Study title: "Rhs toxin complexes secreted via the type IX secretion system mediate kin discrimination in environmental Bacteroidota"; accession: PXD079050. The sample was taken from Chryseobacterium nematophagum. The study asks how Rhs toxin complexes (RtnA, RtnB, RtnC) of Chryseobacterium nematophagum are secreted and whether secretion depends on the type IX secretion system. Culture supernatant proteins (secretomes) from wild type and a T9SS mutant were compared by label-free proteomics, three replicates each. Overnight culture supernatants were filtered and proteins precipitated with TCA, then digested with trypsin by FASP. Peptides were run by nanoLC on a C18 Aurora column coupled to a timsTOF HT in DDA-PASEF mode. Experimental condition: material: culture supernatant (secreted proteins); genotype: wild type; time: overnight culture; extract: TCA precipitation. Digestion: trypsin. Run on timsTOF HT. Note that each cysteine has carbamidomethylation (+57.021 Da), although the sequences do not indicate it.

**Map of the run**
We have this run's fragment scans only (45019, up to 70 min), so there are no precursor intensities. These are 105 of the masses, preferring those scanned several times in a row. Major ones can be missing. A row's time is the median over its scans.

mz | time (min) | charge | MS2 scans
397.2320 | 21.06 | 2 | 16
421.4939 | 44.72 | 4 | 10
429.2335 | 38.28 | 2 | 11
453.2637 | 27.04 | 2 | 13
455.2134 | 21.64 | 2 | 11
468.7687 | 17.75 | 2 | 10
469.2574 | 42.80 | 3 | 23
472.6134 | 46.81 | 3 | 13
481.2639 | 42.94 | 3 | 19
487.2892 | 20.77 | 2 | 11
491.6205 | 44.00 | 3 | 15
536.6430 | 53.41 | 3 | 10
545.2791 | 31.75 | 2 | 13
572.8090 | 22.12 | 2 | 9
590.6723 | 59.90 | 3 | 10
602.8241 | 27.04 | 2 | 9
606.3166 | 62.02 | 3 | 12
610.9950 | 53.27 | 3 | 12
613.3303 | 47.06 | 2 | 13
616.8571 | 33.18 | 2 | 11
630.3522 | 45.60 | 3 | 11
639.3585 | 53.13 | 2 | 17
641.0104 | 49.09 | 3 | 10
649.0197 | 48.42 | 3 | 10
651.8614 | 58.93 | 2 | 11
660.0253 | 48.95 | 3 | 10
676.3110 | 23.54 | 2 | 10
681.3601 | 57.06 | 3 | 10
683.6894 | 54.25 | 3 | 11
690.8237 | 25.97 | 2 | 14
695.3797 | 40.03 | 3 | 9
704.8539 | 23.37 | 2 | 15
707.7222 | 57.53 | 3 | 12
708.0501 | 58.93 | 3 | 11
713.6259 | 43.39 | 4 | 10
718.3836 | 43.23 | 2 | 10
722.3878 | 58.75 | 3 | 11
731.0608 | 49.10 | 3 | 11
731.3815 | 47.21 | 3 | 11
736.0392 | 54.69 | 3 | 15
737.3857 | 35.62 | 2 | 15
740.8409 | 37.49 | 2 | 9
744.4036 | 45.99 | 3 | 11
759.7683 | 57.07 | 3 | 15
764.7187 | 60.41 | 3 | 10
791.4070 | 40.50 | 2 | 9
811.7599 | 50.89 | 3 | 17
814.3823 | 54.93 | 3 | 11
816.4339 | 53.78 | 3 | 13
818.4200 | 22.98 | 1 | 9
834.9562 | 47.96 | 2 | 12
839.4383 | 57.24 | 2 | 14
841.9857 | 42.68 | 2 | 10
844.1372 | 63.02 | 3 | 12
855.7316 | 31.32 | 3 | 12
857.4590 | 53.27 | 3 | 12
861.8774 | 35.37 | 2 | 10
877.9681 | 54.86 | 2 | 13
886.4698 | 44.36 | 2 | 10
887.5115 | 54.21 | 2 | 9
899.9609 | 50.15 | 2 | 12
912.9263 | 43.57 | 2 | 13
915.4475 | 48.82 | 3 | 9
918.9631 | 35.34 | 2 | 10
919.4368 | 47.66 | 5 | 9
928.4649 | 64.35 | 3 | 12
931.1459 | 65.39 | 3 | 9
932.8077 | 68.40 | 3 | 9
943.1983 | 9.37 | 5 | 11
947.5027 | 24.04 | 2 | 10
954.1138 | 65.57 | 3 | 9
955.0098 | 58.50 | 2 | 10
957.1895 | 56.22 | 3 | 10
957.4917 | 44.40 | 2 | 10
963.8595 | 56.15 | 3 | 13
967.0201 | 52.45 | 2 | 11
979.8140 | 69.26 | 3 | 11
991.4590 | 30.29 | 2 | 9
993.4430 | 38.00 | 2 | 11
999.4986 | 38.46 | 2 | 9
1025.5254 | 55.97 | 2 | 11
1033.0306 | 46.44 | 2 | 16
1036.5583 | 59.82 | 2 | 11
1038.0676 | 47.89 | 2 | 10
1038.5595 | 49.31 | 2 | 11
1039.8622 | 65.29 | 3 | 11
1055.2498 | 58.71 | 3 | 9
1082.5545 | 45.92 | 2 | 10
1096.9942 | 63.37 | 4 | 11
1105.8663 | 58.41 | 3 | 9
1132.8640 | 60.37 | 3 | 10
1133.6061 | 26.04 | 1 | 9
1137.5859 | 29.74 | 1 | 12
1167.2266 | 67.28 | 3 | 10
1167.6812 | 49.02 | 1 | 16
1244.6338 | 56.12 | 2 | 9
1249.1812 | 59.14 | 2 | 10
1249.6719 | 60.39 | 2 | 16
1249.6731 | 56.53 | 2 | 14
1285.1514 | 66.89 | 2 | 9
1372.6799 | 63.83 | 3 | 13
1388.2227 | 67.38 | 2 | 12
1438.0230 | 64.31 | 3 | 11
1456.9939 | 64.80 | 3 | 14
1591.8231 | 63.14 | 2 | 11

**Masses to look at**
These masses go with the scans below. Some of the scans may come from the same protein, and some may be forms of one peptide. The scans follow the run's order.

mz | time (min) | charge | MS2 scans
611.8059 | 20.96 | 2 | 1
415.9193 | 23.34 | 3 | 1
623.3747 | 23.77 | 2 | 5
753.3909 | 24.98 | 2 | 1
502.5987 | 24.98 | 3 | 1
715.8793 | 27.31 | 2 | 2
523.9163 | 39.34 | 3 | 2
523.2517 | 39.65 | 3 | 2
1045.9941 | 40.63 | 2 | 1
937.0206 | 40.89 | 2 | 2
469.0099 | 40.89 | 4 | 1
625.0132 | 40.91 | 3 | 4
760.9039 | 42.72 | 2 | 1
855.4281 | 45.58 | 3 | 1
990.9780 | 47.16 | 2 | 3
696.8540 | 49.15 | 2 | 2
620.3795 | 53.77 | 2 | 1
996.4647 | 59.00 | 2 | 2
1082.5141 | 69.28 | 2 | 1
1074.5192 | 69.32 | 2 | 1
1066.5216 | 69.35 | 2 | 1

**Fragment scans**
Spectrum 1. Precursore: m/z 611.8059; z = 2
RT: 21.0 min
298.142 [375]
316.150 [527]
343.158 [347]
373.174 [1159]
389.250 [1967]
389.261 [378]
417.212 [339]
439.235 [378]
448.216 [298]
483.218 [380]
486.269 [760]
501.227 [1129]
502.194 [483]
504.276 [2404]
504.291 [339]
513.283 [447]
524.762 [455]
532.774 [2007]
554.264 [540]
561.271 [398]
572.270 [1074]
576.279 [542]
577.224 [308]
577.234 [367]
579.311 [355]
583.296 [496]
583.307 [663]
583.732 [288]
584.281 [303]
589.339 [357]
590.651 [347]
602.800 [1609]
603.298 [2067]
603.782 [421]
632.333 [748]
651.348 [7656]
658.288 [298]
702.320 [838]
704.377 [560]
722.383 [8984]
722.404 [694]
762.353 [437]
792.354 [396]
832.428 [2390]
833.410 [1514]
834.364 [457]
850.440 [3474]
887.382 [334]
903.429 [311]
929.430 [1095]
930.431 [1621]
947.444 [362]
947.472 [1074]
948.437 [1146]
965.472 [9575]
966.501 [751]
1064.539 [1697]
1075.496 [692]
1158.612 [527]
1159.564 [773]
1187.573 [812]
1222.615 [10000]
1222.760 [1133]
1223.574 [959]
Candidates, best first: {"NIESQFDNKK": "very likely"}
Peak assignments: 1222.615 [p], 651.348 [y5], 504.276 [y4], 603.298 [p-NH3^2], 389.250 [y3], 602.800 [p-H2O^2], 572.270 [b5], 702.320 [b6-NH3], 486.269 [y4-H2O], 554.264 [b5-H2O], 834.364 [b7]

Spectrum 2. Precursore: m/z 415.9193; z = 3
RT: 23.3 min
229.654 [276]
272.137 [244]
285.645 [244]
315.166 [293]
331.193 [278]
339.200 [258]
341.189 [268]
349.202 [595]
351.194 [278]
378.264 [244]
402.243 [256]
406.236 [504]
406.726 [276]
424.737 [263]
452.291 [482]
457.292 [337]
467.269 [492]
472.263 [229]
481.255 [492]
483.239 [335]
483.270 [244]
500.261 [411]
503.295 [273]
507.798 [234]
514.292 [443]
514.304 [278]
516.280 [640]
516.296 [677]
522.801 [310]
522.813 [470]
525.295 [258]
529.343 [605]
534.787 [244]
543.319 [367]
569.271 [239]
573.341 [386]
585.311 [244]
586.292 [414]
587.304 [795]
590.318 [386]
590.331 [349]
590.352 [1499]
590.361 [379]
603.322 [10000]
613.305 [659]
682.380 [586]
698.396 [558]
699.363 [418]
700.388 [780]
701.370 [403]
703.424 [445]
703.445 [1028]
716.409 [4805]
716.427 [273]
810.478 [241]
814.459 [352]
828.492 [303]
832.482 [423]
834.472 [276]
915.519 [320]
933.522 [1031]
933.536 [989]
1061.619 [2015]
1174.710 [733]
Candidates, best first: {"ALKTEIDKLSK": "near certain"}
Peak assignments: 1061.619 [y9], 590.352 [y5], 933.522 [y8], 703.445 [y6], 1174.710 [y10], 467.269 [y8^2], 832.482 [y7], 543.319 [b5], 814.459 [y7-H2O], 915.519 [y8-H2O], 522.801 [y9-NH3^2], 229.654 [y4-NH3^2], 525.295 [b5-H2O]

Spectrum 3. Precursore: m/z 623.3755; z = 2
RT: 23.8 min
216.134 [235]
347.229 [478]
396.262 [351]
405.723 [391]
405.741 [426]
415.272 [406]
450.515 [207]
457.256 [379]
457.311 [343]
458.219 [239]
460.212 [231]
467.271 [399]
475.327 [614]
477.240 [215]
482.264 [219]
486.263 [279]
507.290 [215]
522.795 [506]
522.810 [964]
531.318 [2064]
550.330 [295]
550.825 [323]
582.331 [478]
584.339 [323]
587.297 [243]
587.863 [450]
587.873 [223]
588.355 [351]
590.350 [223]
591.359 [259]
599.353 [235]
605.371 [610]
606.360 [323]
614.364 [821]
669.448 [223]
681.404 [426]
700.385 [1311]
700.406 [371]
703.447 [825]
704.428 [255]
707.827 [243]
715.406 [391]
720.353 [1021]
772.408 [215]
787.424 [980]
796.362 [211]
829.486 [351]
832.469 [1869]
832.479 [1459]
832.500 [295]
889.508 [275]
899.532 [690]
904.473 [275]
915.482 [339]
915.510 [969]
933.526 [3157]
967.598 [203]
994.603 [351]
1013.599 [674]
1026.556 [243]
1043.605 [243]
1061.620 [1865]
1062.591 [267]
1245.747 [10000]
The same neutral mass as scan 2, in a different charge state and at about the same time. Shared peaks include scan 2's y5, y6, y7, y8, y8^2 and y9.
Candidates, best first: {"ALKTEIDKLSK": "near certain"}
Peak assignments: 1245.747 [p], 933.526 [y8], 531.318 [y9^2], 1061.620 [y9], 832.479 [y7], 915.510 [y8-H2O], 703.447 [y6], 614.364 [p-H2O^2], 899.532 [b8], 475.327 [y4], 522.795 [y9-NH3^2], 347.229 [y3], 587.863 [y10^2], 467.271 [y8^2], 396.262 [b4-H2O], 994.603 [b9-H2O], 457.311 [y4-H2O], 550.330 [b10^2], 486.263 [int. EIDK], 1043.605 [y9-H2O], 216.134 [y2-H2O], 590.350 [y5]

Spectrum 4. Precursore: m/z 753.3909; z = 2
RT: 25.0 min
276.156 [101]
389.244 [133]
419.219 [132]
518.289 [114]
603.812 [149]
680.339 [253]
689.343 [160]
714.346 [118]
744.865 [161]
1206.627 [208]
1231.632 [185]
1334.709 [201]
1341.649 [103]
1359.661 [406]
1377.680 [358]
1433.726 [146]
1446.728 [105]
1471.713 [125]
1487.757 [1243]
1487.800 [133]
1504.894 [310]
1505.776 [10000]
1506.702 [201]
Candidates, best first: {"NGKHEFKFEIEK": "very likely"}
Peak assignments: 1505.776 [p], 1359.661 [b11], 680.339 [b11^2], 1206.627 [y9], 1334.709 [y10], 744.865 [p-NH3^2], 603.812 [y9^2], 389.244 [y3], 419.219 [b4-H2O], 518.289 [y4], 1341.649 [b11-H2O], 276.156 [y2]

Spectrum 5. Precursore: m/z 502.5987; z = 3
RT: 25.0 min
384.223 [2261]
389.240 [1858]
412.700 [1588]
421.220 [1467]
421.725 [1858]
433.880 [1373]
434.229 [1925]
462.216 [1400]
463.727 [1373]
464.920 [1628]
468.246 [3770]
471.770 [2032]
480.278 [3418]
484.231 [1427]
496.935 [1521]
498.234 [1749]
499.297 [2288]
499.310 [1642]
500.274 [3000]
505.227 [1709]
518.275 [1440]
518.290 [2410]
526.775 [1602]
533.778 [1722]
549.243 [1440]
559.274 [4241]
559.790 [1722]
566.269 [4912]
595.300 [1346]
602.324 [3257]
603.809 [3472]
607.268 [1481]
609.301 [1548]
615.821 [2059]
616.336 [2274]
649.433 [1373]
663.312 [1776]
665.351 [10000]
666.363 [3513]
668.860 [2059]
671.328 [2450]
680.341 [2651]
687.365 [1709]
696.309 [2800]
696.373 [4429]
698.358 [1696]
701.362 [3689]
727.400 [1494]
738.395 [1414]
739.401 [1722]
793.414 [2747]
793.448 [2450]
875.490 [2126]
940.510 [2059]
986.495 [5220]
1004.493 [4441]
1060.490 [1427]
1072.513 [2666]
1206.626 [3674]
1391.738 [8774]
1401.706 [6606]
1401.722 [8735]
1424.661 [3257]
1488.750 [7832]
Same neutral mass as scan 4, at another charge and at about the same time. Recurring here: scan 4's b11^2, y3, y9 and y9^2.
Candidates, best first: {"NGKHEFKFEIEK": "near certain"}
Peak assignments: 665.351 [y5], 1391.738 [y11], 566.269 [b5], 696.373 [y11^2], 559.274 [b9^2], 1206.626 [y9], 603.809 [y9^2], 500.274 [y4-H2O], 696.309 [b6-NH3], 680.341 [b11^2], 671.328 [b11-H2O^2], 793.448 [y6], 615.821 [b10^2], 940.510 [y7], 389.240 [y3], 687.365 [y11-H2O^2], 526.775 [y8-NH3^2], 412.700 [b7-NH3^2], 421.220 [b7^2], 518.275 [y4], 549.243 [b5-NH3], 595.300 [y9-NH3^2]

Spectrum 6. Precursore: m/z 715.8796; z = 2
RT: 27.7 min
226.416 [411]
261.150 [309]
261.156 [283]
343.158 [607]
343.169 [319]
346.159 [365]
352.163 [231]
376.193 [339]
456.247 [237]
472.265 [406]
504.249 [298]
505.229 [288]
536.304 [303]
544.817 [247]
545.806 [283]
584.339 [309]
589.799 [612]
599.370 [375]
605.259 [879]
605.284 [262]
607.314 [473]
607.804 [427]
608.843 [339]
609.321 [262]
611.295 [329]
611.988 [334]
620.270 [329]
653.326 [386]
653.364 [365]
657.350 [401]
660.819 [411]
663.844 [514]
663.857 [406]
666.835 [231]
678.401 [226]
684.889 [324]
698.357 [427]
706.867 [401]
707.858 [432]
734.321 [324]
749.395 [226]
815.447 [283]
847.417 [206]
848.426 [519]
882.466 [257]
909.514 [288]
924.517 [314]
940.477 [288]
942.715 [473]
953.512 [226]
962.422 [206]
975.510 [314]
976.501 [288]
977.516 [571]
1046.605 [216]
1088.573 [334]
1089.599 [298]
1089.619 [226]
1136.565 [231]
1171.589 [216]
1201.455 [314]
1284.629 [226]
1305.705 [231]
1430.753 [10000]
Candidates, best first: {"NVEIKLETQDNK": "very likely"}
Peak assignments: 1430.753 [p], 343.158 [b3], 706.867 [p-H2O^2], 734.321 [y6], 975.510 [y8], 584.339 [b5], 504.249 [y4], 909.514 [b8-H2O], 261.156 [y2], 605.284 [y5], 609.321 [y10^2], 456.247 [b4], 1284.629 [b11], 847.417 [y7]

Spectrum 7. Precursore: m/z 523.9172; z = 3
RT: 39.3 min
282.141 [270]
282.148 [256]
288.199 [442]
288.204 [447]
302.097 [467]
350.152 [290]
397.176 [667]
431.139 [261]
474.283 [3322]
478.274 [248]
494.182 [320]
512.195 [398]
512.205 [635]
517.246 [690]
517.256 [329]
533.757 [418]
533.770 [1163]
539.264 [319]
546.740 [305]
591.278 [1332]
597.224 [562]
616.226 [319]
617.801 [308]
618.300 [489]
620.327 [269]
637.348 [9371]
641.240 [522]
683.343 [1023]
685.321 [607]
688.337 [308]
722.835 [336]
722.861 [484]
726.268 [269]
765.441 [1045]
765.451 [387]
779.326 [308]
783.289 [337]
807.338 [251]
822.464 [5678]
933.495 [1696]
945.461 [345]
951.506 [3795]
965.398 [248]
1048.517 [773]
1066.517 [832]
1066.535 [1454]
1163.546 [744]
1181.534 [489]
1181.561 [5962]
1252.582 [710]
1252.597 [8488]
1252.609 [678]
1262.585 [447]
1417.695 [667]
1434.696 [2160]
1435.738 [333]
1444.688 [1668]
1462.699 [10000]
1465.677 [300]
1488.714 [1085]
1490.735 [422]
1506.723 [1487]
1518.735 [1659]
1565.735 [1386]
Candidates, best first: {"TN[Deamidated]ASNEEGKYWLR selected as M+1": "likely", "TNASN[Deamidated]EEGKYWLR selected as M+1": "long shot"}
Peak assignments, assuming the first: 637.348 [y4], 822.464 [y6], 951.506 [y7], 474.283 [y3], 933.495 [y7-H2O], 765.441 [y5], 288.204 [y2]

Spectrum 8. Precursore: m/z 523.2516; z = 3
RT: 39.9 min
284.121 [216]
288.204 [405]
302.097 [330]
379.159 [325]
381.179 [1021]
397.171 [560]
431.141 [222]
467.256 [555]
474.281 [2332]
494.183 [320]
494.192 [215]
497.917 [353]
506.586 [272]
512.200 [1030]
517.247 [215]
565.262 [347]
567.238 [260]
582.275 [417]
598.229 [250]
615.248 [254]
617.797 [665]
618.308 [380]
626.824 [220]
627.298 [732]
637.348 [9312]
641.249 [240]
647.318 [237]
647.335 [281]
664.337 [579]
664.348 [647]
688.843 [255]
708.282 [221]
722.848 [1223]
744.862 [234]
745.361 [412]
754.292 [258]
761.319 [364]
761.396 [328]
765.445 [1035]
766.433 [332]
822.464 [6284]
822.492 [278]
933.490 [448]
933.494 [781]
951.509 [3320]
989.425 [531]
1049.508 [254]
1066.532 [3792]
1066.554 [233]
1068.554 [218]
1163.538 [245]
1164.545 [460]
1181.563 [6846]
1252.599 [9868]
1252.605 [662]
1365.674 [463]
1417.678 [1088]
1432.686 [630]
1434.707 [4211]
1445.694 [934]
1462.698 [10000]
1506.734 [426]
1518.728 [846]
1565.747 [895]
Candidates, best first: {"TNASNEEGKYWLR": "near certain"}
Peak assignments: 637.348 [y4], 822.464 [y6], 951.509 [y7], 474.281 [y3], 765.445 [y5], 933.494 [y7-H2O], 467.256 [y7-H2O^2], 288.204 [y2], 517.247 [p-H2O^3]

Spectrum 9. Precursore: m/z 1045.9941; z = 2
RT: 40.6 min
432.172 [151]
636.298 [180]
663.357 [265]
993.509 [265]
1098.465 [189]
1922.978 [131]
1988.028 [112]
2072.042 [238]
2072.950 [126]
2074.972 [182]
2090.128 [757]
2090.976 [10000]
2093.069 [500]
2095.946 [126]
Candidates, best first: {"STNEIDQ[Deamidated]TAHPFIYYYK": "toss-up"}
Peak assignments: 2090.976 [p], 993.509 [y7], 1098.465 [b10], 636.298 [y4], 432.172 [b4]

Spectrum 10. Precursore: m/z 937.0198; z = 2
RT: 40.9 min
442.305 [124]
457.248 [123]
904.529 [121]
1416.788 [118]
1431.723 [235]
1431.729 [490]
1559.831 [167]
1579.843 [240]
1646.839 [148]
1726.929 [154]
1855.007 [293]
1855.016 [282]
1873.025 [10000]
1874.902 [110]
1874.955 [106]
Candidates, best first: {"ILSKPEHVGNVLEYFK": "very likely"}
Peak assignments: 1873.025 [p], 1431.729 [y12], 1579.843 [b14], 1559.831 [y13], 1726.929 [b15], 1646.839 [y14], 442.305 [b4], 457.248 [y3], 904.529 [b8], 1416.788 [b13]

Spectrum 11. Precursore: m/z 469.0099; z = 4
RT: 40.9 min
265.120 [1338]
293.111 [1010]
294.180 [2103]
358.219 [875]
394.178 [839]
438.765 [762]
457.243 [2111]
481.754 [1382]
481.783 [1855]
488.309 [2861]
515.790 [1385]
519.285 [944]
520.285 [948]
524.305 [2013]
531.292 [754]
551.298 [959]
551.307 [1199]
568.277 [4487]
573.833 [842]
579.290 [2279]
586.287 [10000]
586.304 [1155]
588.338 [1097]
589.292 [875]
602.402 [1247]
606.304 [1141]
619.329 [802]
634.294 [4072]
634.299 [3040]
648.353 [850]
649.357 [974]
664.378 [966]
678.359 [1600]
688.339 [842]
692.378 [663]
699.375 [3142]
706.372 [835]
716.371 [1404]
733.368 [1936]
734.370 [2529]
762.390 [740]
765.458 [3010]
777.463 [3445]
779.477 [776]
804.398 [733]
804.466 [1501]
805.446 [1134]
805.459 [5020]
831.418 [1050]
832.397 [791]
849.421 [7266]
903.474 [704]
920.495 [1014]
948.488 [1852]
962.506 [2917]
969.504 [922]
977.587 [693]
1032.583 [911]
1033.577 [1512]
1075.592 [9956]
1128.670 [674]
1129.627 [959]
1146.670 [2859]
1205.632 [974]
Candidates, best first: {"ILSKPEHVGNVLEYFK": "near certain"}
Peak assignments: 586.287 [y4], 1075.592 [b10], 805.459 [b7], 568.277 [y4-H2O], 634.294 [int. PEHVGN], 777.463 [a7], 699.375 [y5], 457.243 [y3], 294.180 [y2], 716.371 [y12^2], 1205.632 [y10], 969.504 [y8]

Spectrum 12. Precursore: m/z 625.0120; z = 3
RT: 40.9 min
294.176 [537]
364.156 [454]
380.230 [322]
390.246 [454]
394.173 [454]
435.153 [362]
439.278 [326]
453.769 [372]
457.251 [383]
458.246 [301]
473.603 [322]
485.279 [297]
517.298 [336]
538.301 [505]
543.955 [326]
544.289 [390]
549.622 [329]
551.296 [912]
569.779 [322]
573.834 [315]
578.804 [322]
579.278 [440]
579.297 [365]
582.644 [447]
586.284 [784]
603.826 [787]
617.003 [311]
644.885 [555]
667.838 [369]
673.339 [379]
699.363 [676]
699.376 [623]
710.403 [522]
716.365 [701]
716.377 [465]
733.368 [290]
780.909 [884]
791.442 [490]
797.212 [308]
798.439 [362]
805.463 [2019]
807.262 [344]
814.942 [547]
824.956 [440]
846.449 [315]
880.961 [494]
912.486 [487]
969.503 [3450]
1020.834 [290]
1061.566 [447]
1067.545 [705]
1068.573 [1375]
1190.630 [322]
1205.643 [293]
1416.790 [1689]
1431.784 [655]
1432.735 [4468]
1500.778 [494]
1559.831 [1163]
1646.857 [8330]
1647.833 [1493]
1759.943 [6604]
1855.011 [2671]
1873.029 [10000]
The same neutral mass as scan 11, at another charge and at about the same time. Shared peaks include that scan's b7, y2, y3, y4, y5, y8, y10 and y12^2.
Candidates, best first: {"ILSKPEHVGNVLEYFK": "near certain"}
Peak assignments: 1873.029 [p], 1646.857 [y14], 1759.943 [y15], 969.503 [y8], 805.463 [b7], 1416.790 [b13], 1068.573 [y9], 1559.831 [y13], 586.284 [y4], 716.365 [y12^2], 699.376 [y5], 294.176 [y2], 538.301 [b10^2], 912.486 [y7], 457.251 [y3], 667.838 [y11^2], 798.439 [y6], 549.622 [y14^3], 1205.643 [y10]

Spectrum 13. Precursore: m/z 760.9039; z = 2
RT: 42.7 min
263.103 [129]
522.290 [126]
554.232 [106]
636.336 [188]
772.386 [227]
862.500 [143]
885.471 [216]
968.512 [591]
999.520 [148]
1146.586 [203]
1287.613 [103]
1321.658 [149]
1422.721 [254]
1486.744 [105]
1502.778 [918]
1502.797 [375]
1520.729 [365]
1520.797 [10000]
Candidates, best first: {"KATQDDLINFLDK": "very likely"}
Peak assignments: 1520.797 [p], 772.386 [b7], 885.471 [b8], 1146.586 [b10], 636.336 [y5], 1321.658 [y11], 999.520 [b9], 862.500 [y7], 522.290 [y4]

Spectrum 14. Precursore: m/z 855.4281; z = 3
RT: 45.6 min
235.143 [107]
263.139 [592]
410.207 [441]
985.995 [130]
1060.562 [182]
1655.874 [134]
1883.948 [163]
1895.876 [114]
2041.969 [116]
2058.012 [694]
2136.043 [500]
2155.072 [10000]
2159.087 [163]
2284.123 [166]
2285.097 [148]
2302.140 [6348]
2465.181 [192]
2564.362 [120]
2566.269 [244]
Candidates, best first: {"VYFPSSNNSFTFISENKNVEIK": "very likely"}
Peak assignments: 2155.072 [y19], 2302.140 [y20], 2058.012 [y18], 263.139 [b2], 410.207 [b3], 2465.181 [y21], 1060.562 [y9], 2284.123 [y20-H2O], 1883.948 [y16], 2285.097 [y20-NH3], 1655.874 [y14], 985.995 [y17^2], 235.143 [a2]

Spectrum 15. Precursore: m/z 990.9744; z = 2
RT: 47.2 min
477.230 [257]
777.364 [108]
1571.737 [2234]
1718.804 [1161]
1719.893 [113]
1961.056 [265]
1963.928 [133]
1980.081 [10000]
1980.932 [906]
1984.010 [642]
Relative to scan 14, the neutral mass is about 583.33 Da lighter. Moved by the same mass: that scan's y9 to 477.230 (y4 here), y19 to 1571.737 (y14 here), y20 to 1718.804 (y15 here).
Candidates, best first: {"VYFPSSNNSFTFISENK": "toss-up"}
Peak assignments: 1571.737 [y14], 1718.804 [y15], 1980.932 [p], 477.230 [y4], 777.364 [b7-H2O]

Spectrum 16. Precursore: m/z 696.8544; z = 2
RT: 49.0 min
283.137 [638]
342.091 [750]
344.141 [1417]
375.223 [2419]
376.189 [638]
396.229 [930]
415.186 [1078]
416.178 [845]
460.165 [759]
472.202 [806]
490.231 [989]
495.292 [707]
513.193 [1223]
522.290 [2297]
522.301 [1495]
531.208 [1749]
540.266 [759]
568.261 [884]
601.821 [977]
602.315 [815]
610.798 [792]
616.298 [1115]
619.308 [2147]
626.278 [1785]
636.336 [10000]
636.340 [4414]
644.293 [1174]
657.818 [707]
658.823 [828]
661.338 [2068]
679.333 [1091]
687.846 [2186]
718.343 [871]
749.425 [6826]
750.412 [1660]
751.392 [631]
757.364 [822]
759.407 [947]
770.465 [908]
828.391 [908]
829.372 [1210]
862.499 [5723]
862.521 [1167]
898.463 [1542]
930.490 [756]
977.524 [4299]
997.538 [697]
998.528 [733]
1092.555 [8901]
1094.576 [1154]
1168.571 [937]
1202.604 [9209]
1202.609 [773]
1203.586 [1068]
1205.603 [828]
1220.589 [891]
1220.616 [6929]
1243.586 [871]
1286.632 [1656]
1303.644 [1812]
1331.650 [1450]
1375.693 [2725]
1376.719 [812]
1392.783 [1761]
Compared with scan 13, this peptide measures about 128.10 Da lighter. Recurring here: that scan's y4, y5 and y7. Shifted by that mass: scan 13's b7 to 644.293 (b6 here), b8 to 757.364 (b7 here).
Candidates, best first: {"ATQDDLINFLDK": "near certain"}
Peak assignments: 636.336 [y5], 1202.604 [y10-H2O], 1092.555 [y9], 1220.616 [y10], 749.425 [y6], 862.499 [y7], 977.524 [y8], 375.223 [y3], 522.290 [y4], 687.846 [p-H2O^2], 619.308 [y5-NH3], 661.338 [y11^2], 1303.644 [y11-H2O], 626.278 [b6-H2O], 531.208 [b5], 513.193 [b5-H2O], 644.293 [b6], 1203.586 [y10-NH3], 490.231 [int. NFLD], 416.178 [b4], 757.364 [b7], 472.202 [int. QDDL], 460.165 [int. TQDD], 283.137 [b3-H2O], 376.189 [int. FLD]

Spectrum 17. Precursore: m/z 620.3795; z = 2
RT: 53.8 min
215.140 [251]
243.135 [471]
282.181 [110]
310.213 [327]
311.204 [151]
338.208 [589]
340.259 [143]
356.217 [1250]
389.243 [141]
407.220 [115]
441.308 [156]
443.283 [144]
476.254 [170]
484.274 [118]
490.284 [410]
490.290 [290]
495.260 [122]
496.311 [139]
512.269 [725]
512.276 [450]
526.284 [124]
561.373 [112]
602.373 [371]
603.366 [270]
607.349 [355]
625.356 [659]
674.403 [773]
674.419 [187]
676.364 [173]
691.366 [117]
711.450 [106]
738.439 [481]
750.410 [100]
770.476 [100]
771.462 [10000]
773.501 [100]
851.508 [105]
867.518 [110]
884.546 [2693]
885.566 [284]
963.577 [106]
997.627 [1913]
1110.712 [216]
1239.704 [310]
Candidates, best first: {"ELILPALTQ[Deamidated]IK": "very likely"}
Peak assignments: 771.462 [y7], 884.546 [y8], 997.627 [y9], 356.217 [b3], 674.403 [y6], 512.269 [int. PALTQ[Deamidated]], 625.356 [int. PALTQ[Deamidated]I], 338.208 [b3-H2O], 243.135 [b2], 490.284 [y4], 603.366 [y5], 215.140 [a2], 1110.712 [y10], 340.259 [int. LIL], 389.243 [y3], 282.181 [int. LPA], 867.518 [y8-NH3], 851.508 [b8]

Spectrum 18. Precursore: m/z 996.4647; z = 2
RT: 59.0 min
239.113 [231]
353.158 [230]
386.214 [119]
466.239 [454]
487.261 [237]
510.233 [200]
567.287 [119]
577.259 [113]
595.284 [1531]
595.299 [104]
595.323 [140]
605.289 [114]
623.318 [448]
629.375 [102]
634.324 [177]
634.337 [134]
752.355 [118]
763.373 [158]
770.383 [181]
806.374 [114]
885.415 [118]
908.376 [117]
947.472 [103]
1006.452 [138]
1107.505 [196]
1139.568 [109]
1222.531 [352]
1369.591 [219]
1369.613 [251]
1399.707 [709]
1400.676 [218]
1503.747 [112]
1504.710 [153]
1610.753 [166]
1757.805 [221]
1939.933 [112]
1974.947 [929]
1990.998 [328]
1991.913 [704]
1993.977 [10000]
Candidates, best first: {"SFFQLFDTDQEFTNPR": "very likely"}
Peak assignments: 1991.913 [p], 623.318 [b5], 1222.531 [y10], 1369.613 [y11], 487.261 [y4], 1757.805 [y14], 510.233 [b4], 1107.505 [y9], 770.383 [b6], 1610.753 [y13], 763.373 [y6], 595.323 [a5], 1006.452 [y8], 634.337 [y5], 386.214 [y3], 885.415 [b7]

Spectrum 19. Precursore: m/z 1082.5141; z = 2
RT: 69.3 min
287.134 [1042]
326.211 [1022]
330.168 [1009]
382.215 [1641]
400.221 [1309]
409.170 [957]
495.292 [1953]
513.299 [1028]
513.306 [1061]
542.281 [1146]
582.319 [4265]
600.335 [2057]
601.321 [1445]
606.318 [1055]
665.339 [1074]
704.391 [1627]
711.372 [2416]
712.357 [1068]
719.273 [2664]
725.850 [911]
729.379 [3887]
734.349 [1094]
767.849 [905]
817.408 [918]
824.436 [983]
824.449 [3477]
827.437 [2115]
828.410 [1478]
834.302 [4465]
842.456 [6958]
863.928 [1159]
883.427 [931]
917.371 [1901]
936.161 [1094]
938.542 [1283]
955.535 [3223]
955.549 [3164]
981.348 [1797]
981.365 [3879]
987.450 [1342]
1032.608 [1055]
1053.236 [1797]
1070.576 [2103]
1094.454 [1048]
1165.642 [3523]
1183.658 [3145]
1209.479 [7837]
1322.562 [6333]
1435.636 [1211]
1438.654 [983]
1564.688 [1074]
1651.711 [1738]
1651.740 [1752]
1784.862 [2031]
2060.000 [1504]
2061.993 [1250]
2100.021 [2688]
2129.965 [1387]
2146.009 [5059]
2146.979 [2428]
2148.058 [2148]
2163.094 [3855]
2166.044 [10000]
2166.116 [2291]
Candidates, best first: {"GQTILSELIDIFDM[Oxidation]YDM[Oxidation]K": "near certain"}
Peak assignments: 1209.479 [y9], 842.456 [b8], 1322.562 [y10], 834.302 [y6], 582.319 [b6-H2O], 729.379 [b7], 981.365 [y7], 1165.642 [b11-H2O], 824.449 [b8-H2O], 955.549 [b9], 1183.658 [b11], 719.273 [y5], 711.372 [b7-H2O], 1070.576 [b10], 600.335 [b6], 495.292 [b5-H2O], 917.371 [y7-CH4SO], 1651.711 [y13], 400.221 [b4], 1435.636 [y11], 1564.688 [y12], 712.357 [b7-NH3], 513.306 [b5], 1094.454 [y8], 287.134 [b3], 330.168 [int. LSE], 409.170 [y3]

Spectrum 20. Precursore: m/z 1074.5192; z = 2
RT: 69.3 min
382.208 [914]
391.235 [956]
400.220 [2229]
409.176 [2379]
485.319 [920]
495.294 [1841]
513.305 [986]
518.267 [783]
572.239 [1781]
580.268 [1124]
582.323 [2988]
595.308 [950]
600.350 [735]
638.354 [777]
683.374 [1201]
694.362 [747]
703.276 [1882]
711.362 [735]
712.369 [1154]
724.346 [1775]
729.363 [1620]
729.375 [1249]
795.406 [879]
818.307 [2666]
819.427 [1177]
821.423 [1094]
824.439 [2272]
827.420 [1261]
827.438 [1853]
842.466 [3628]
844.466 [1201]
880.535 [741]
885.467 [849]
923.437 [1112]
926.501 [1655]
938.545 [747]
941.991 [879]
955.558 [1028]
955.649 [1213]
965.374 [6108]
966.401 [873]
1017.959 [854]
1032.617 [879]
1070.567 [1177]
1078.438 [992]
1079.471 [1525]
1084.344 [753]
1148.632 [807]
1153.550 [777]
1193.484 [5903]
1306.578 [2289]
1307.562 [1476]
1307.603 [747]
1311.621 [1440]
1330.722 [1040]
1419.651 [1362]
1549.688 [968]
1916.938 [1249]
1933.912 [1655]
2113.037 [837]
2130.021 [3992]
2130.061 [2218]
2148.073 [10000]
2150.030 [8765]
Relative to scan 19, this peptide measures about 15.99 Da lighter. Recurring here: that scan's b4, b5, b7, b8, b9, b10 and y3. Moved by the same mass: scan 19's y5 to 703.276, y6 to 818.307, y7 to 965.374, y9 to 1193.484, y10 to 1306.578.
Candidates, best first: {"GQTILSELIDIFDMYDM[Oxidation]K": "near certain"}
Peak assignments: 965.374 [y7], 1193.484 [y9], 842.466 [b8], 582.323 [b6-H2O], 818.307 [y6], 409.176 [y3], 1306.578 [y10], 824.439 [b8-H2O], 400.220 [b4], 703.276 [y5], 495.294 [b5-H2O], 572.239 [y4], 1419.651 [y11], 729.375 [b7], 1070.567 [b10], 1330.722 [b12], 955.558 [b9], 1078.438 [y8], 513.305 [b5], 382.208 [b4-H2O], 711.362 [b7-H2O]
Looks chimeric with: LTSGTYTLSAQTEQGFQSTK (2+), giving 724.346 [b7], 1153.550 [y10], 1311.621 [y12], 1933.912 [y18]

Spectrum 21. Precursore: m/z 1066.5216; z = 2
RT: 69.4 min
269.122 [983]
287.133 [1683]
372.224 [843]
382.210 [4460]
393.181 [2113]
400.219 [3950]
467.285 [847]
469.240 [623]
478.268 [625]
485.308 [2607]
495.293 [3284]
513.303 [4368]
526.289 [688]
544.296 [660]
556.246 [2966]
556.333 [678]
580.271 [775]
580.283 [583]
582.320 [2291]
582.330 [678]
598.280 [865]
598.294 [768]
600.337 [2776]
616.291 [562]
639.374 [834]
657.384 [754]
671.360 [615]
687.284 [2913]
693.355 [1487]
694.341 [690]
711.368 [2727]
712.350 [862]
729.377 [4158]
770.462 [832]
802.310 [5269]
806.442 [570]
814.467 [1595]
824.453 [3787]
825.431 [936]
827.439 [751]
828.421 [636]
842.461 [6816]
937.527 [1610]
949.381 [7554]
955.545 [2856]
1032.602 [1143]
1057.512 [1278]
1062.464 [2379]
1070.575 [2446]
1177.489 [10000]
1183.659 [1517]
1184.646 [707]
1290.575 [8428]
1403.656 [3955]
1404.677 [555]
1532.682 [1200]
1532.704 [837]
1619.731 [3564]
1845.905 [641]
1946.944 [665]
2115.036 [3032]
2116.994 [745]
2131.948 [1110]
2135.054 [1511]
Relative to scan 20, this peptide measures about 16.00 Da lighter. The peaks in common include scan 20's b4, b5, b7, b8, b9 and b10. Moved by the same mass: that scan's y3 to 393.181, y4 to 556.246, y5 to 687.284, y6 to 802.310, y7 to 949.381.
Candidates, best first: {"GQTILSELIDIFDMYDMK": "near certain"}
Peak assignments: 1177.489 [y9], 1290.575 [y10], 949.381 [y7], 842.461 [b8], 802.310 [y6], 382.210 [b4-H2O], 513.303 [b5], 729.377 [b7], 1403.656 [y11], 400.219 [b4], 824.453 [b8-H2O], 1619.731 [y13], 495.293 [b5-H2O], 556.246 [y4], 687.284 [y5], 955.545 [b9], 600.337 [b6], 711.368 [b7-H2O], 485.308 [a5], 1070.575 [b10], 1062.464 [y8], 582.320 [b6-H2O], 393.181 [y3], 287.133 [b3], 937.527 [b9-H2O], 814.467 [a8], 1183.659 [b11], 1057.512 [p-H2O^2], 269.122 [b3-H2O], 825.431 [b8-NH3], 712.350 [b7-NH3], 372.224 [a4], 1532.704 [y12], 1946.944 [y16], 1845.905 [y15]

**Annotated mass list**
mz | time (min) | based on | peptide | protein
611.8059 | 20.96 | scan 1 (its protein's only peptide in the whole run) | NIESQFDNKK | Glycosyltransferase (A0A3M7LE83) (rests on one peptide)
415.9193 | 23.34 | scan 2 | ALKTEIDKLSK | TlpA family protein disulfide reductase (A0A3M7LEG8)
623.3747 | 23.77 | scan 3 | ALKTEIDKLSK | TlpA family protein disulfide reductase (A0A3M7LEG8)
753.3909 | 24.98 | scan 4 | NGKHEFKFEIEK | DUF177 domain-containing protein (A0A3M7TKG2)
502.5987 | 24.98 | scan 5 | NGKHEFKFEIEK | DUF177 domain-containing protein (A0A3M7TKG2)
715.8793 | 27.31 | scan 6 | NVEIKLETQDNK | TlpA family protein disulfide reductase (A0A3M7LEG8)
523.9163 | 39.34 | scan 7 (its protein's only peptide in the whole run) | TN[Deamidated]ASNEEGKYWLR selected as M+1 (uncertain) | T9SS C-terminal target domain-containing protein (A0A3M7TID4) (rests on one peptide)
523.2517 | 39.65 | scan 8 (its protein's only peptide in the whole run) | TNASNEEGKYWLR | T9SS C-terminal target domain-containing protein (A0A3M7TID4) (rests on one peptide)
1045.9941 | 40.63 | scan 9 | STNEIDQ[Deamidated]TAHPFIYYYK (only a guess) | TlpA family protein disulfide reductase (A0A3M7LEG8), if the peptide is right
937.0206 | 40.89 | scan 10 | ILSKPEHVGNVLEYFK | TlpA family protein disulfide reductase (A0A3M7LEG8)
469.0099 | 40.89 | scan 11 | ILSKPEHVGNVLEYFK | TlpA family protein disulfide reductase (A0A3M7LEG8)
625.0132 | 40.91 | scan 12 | ILSKPEHVGNVLEYFK | TlpA family protein disulfide reductase (A0A3M7LEG8)
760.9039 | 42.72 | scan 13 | KATQDDLINFLDK | TlpA family protein disulfide reductase (A0A3M7LEG8)
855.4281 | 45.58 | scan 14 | VYFPSSNNSFTFISENKNVEIK | TlpA family protein disulfide reductase (A0A3M7LEG8)
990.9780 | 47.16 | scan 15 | VYFPSSNNSFTFISENK (uncertain) | TlpA family protein disulfide reductase (A0A3M7LEG8), if the peptide is right
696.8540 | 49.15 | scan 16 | ATQDDLINFLDK | TlpA family protein disulfide reductase (A0A3M7LEG8)
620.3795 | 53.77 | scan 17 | ELILPALTQ[Deamidated]IK | TlpA family protein disulfide reductase (A0A3M7LEG8)
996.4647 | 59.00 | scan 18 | SFFQLFDTDQEFTNPR | DUF177 domain-containing protein (A0A3M7TKG2)
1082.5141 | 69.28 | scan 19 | GQTILSELIDIFDM[Oxidation]YDM[Oxidation]K | TlpA family protein disulfide reductase (A0A3M7LEG8)
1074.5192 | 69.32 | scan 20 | GQTILSELIDIFDMYDM[Oxidation]K | TlpA family protein disulfide reductase (A0A3M7LEG8)
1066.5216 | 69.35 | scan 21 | GQTILSELIDIFDMYDMK | TlpA family protein disulfide reductase (A0A3M7LEG8)

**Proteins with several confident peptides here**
- Scans 2, 3, 6, 10, 11, 12, 13, 14, 16, 17, 19, 20 and 21: 8 peptides of TlpA family protein disulfide reductase (D1632_04710, A0A3M7LEG8). These scans cover residues 72-100, 125-135, 147-157, 188-200, 245-262 and 411-426 of its 428 residues. Scans 9 and 15 may belong here too.
- Scans 4, 5 and 18: 2 peptides of DUF177 domain-containing protein (D1631_17795, A0A3M7TKG2). These scans cover residues 16-43 of its 171 residues.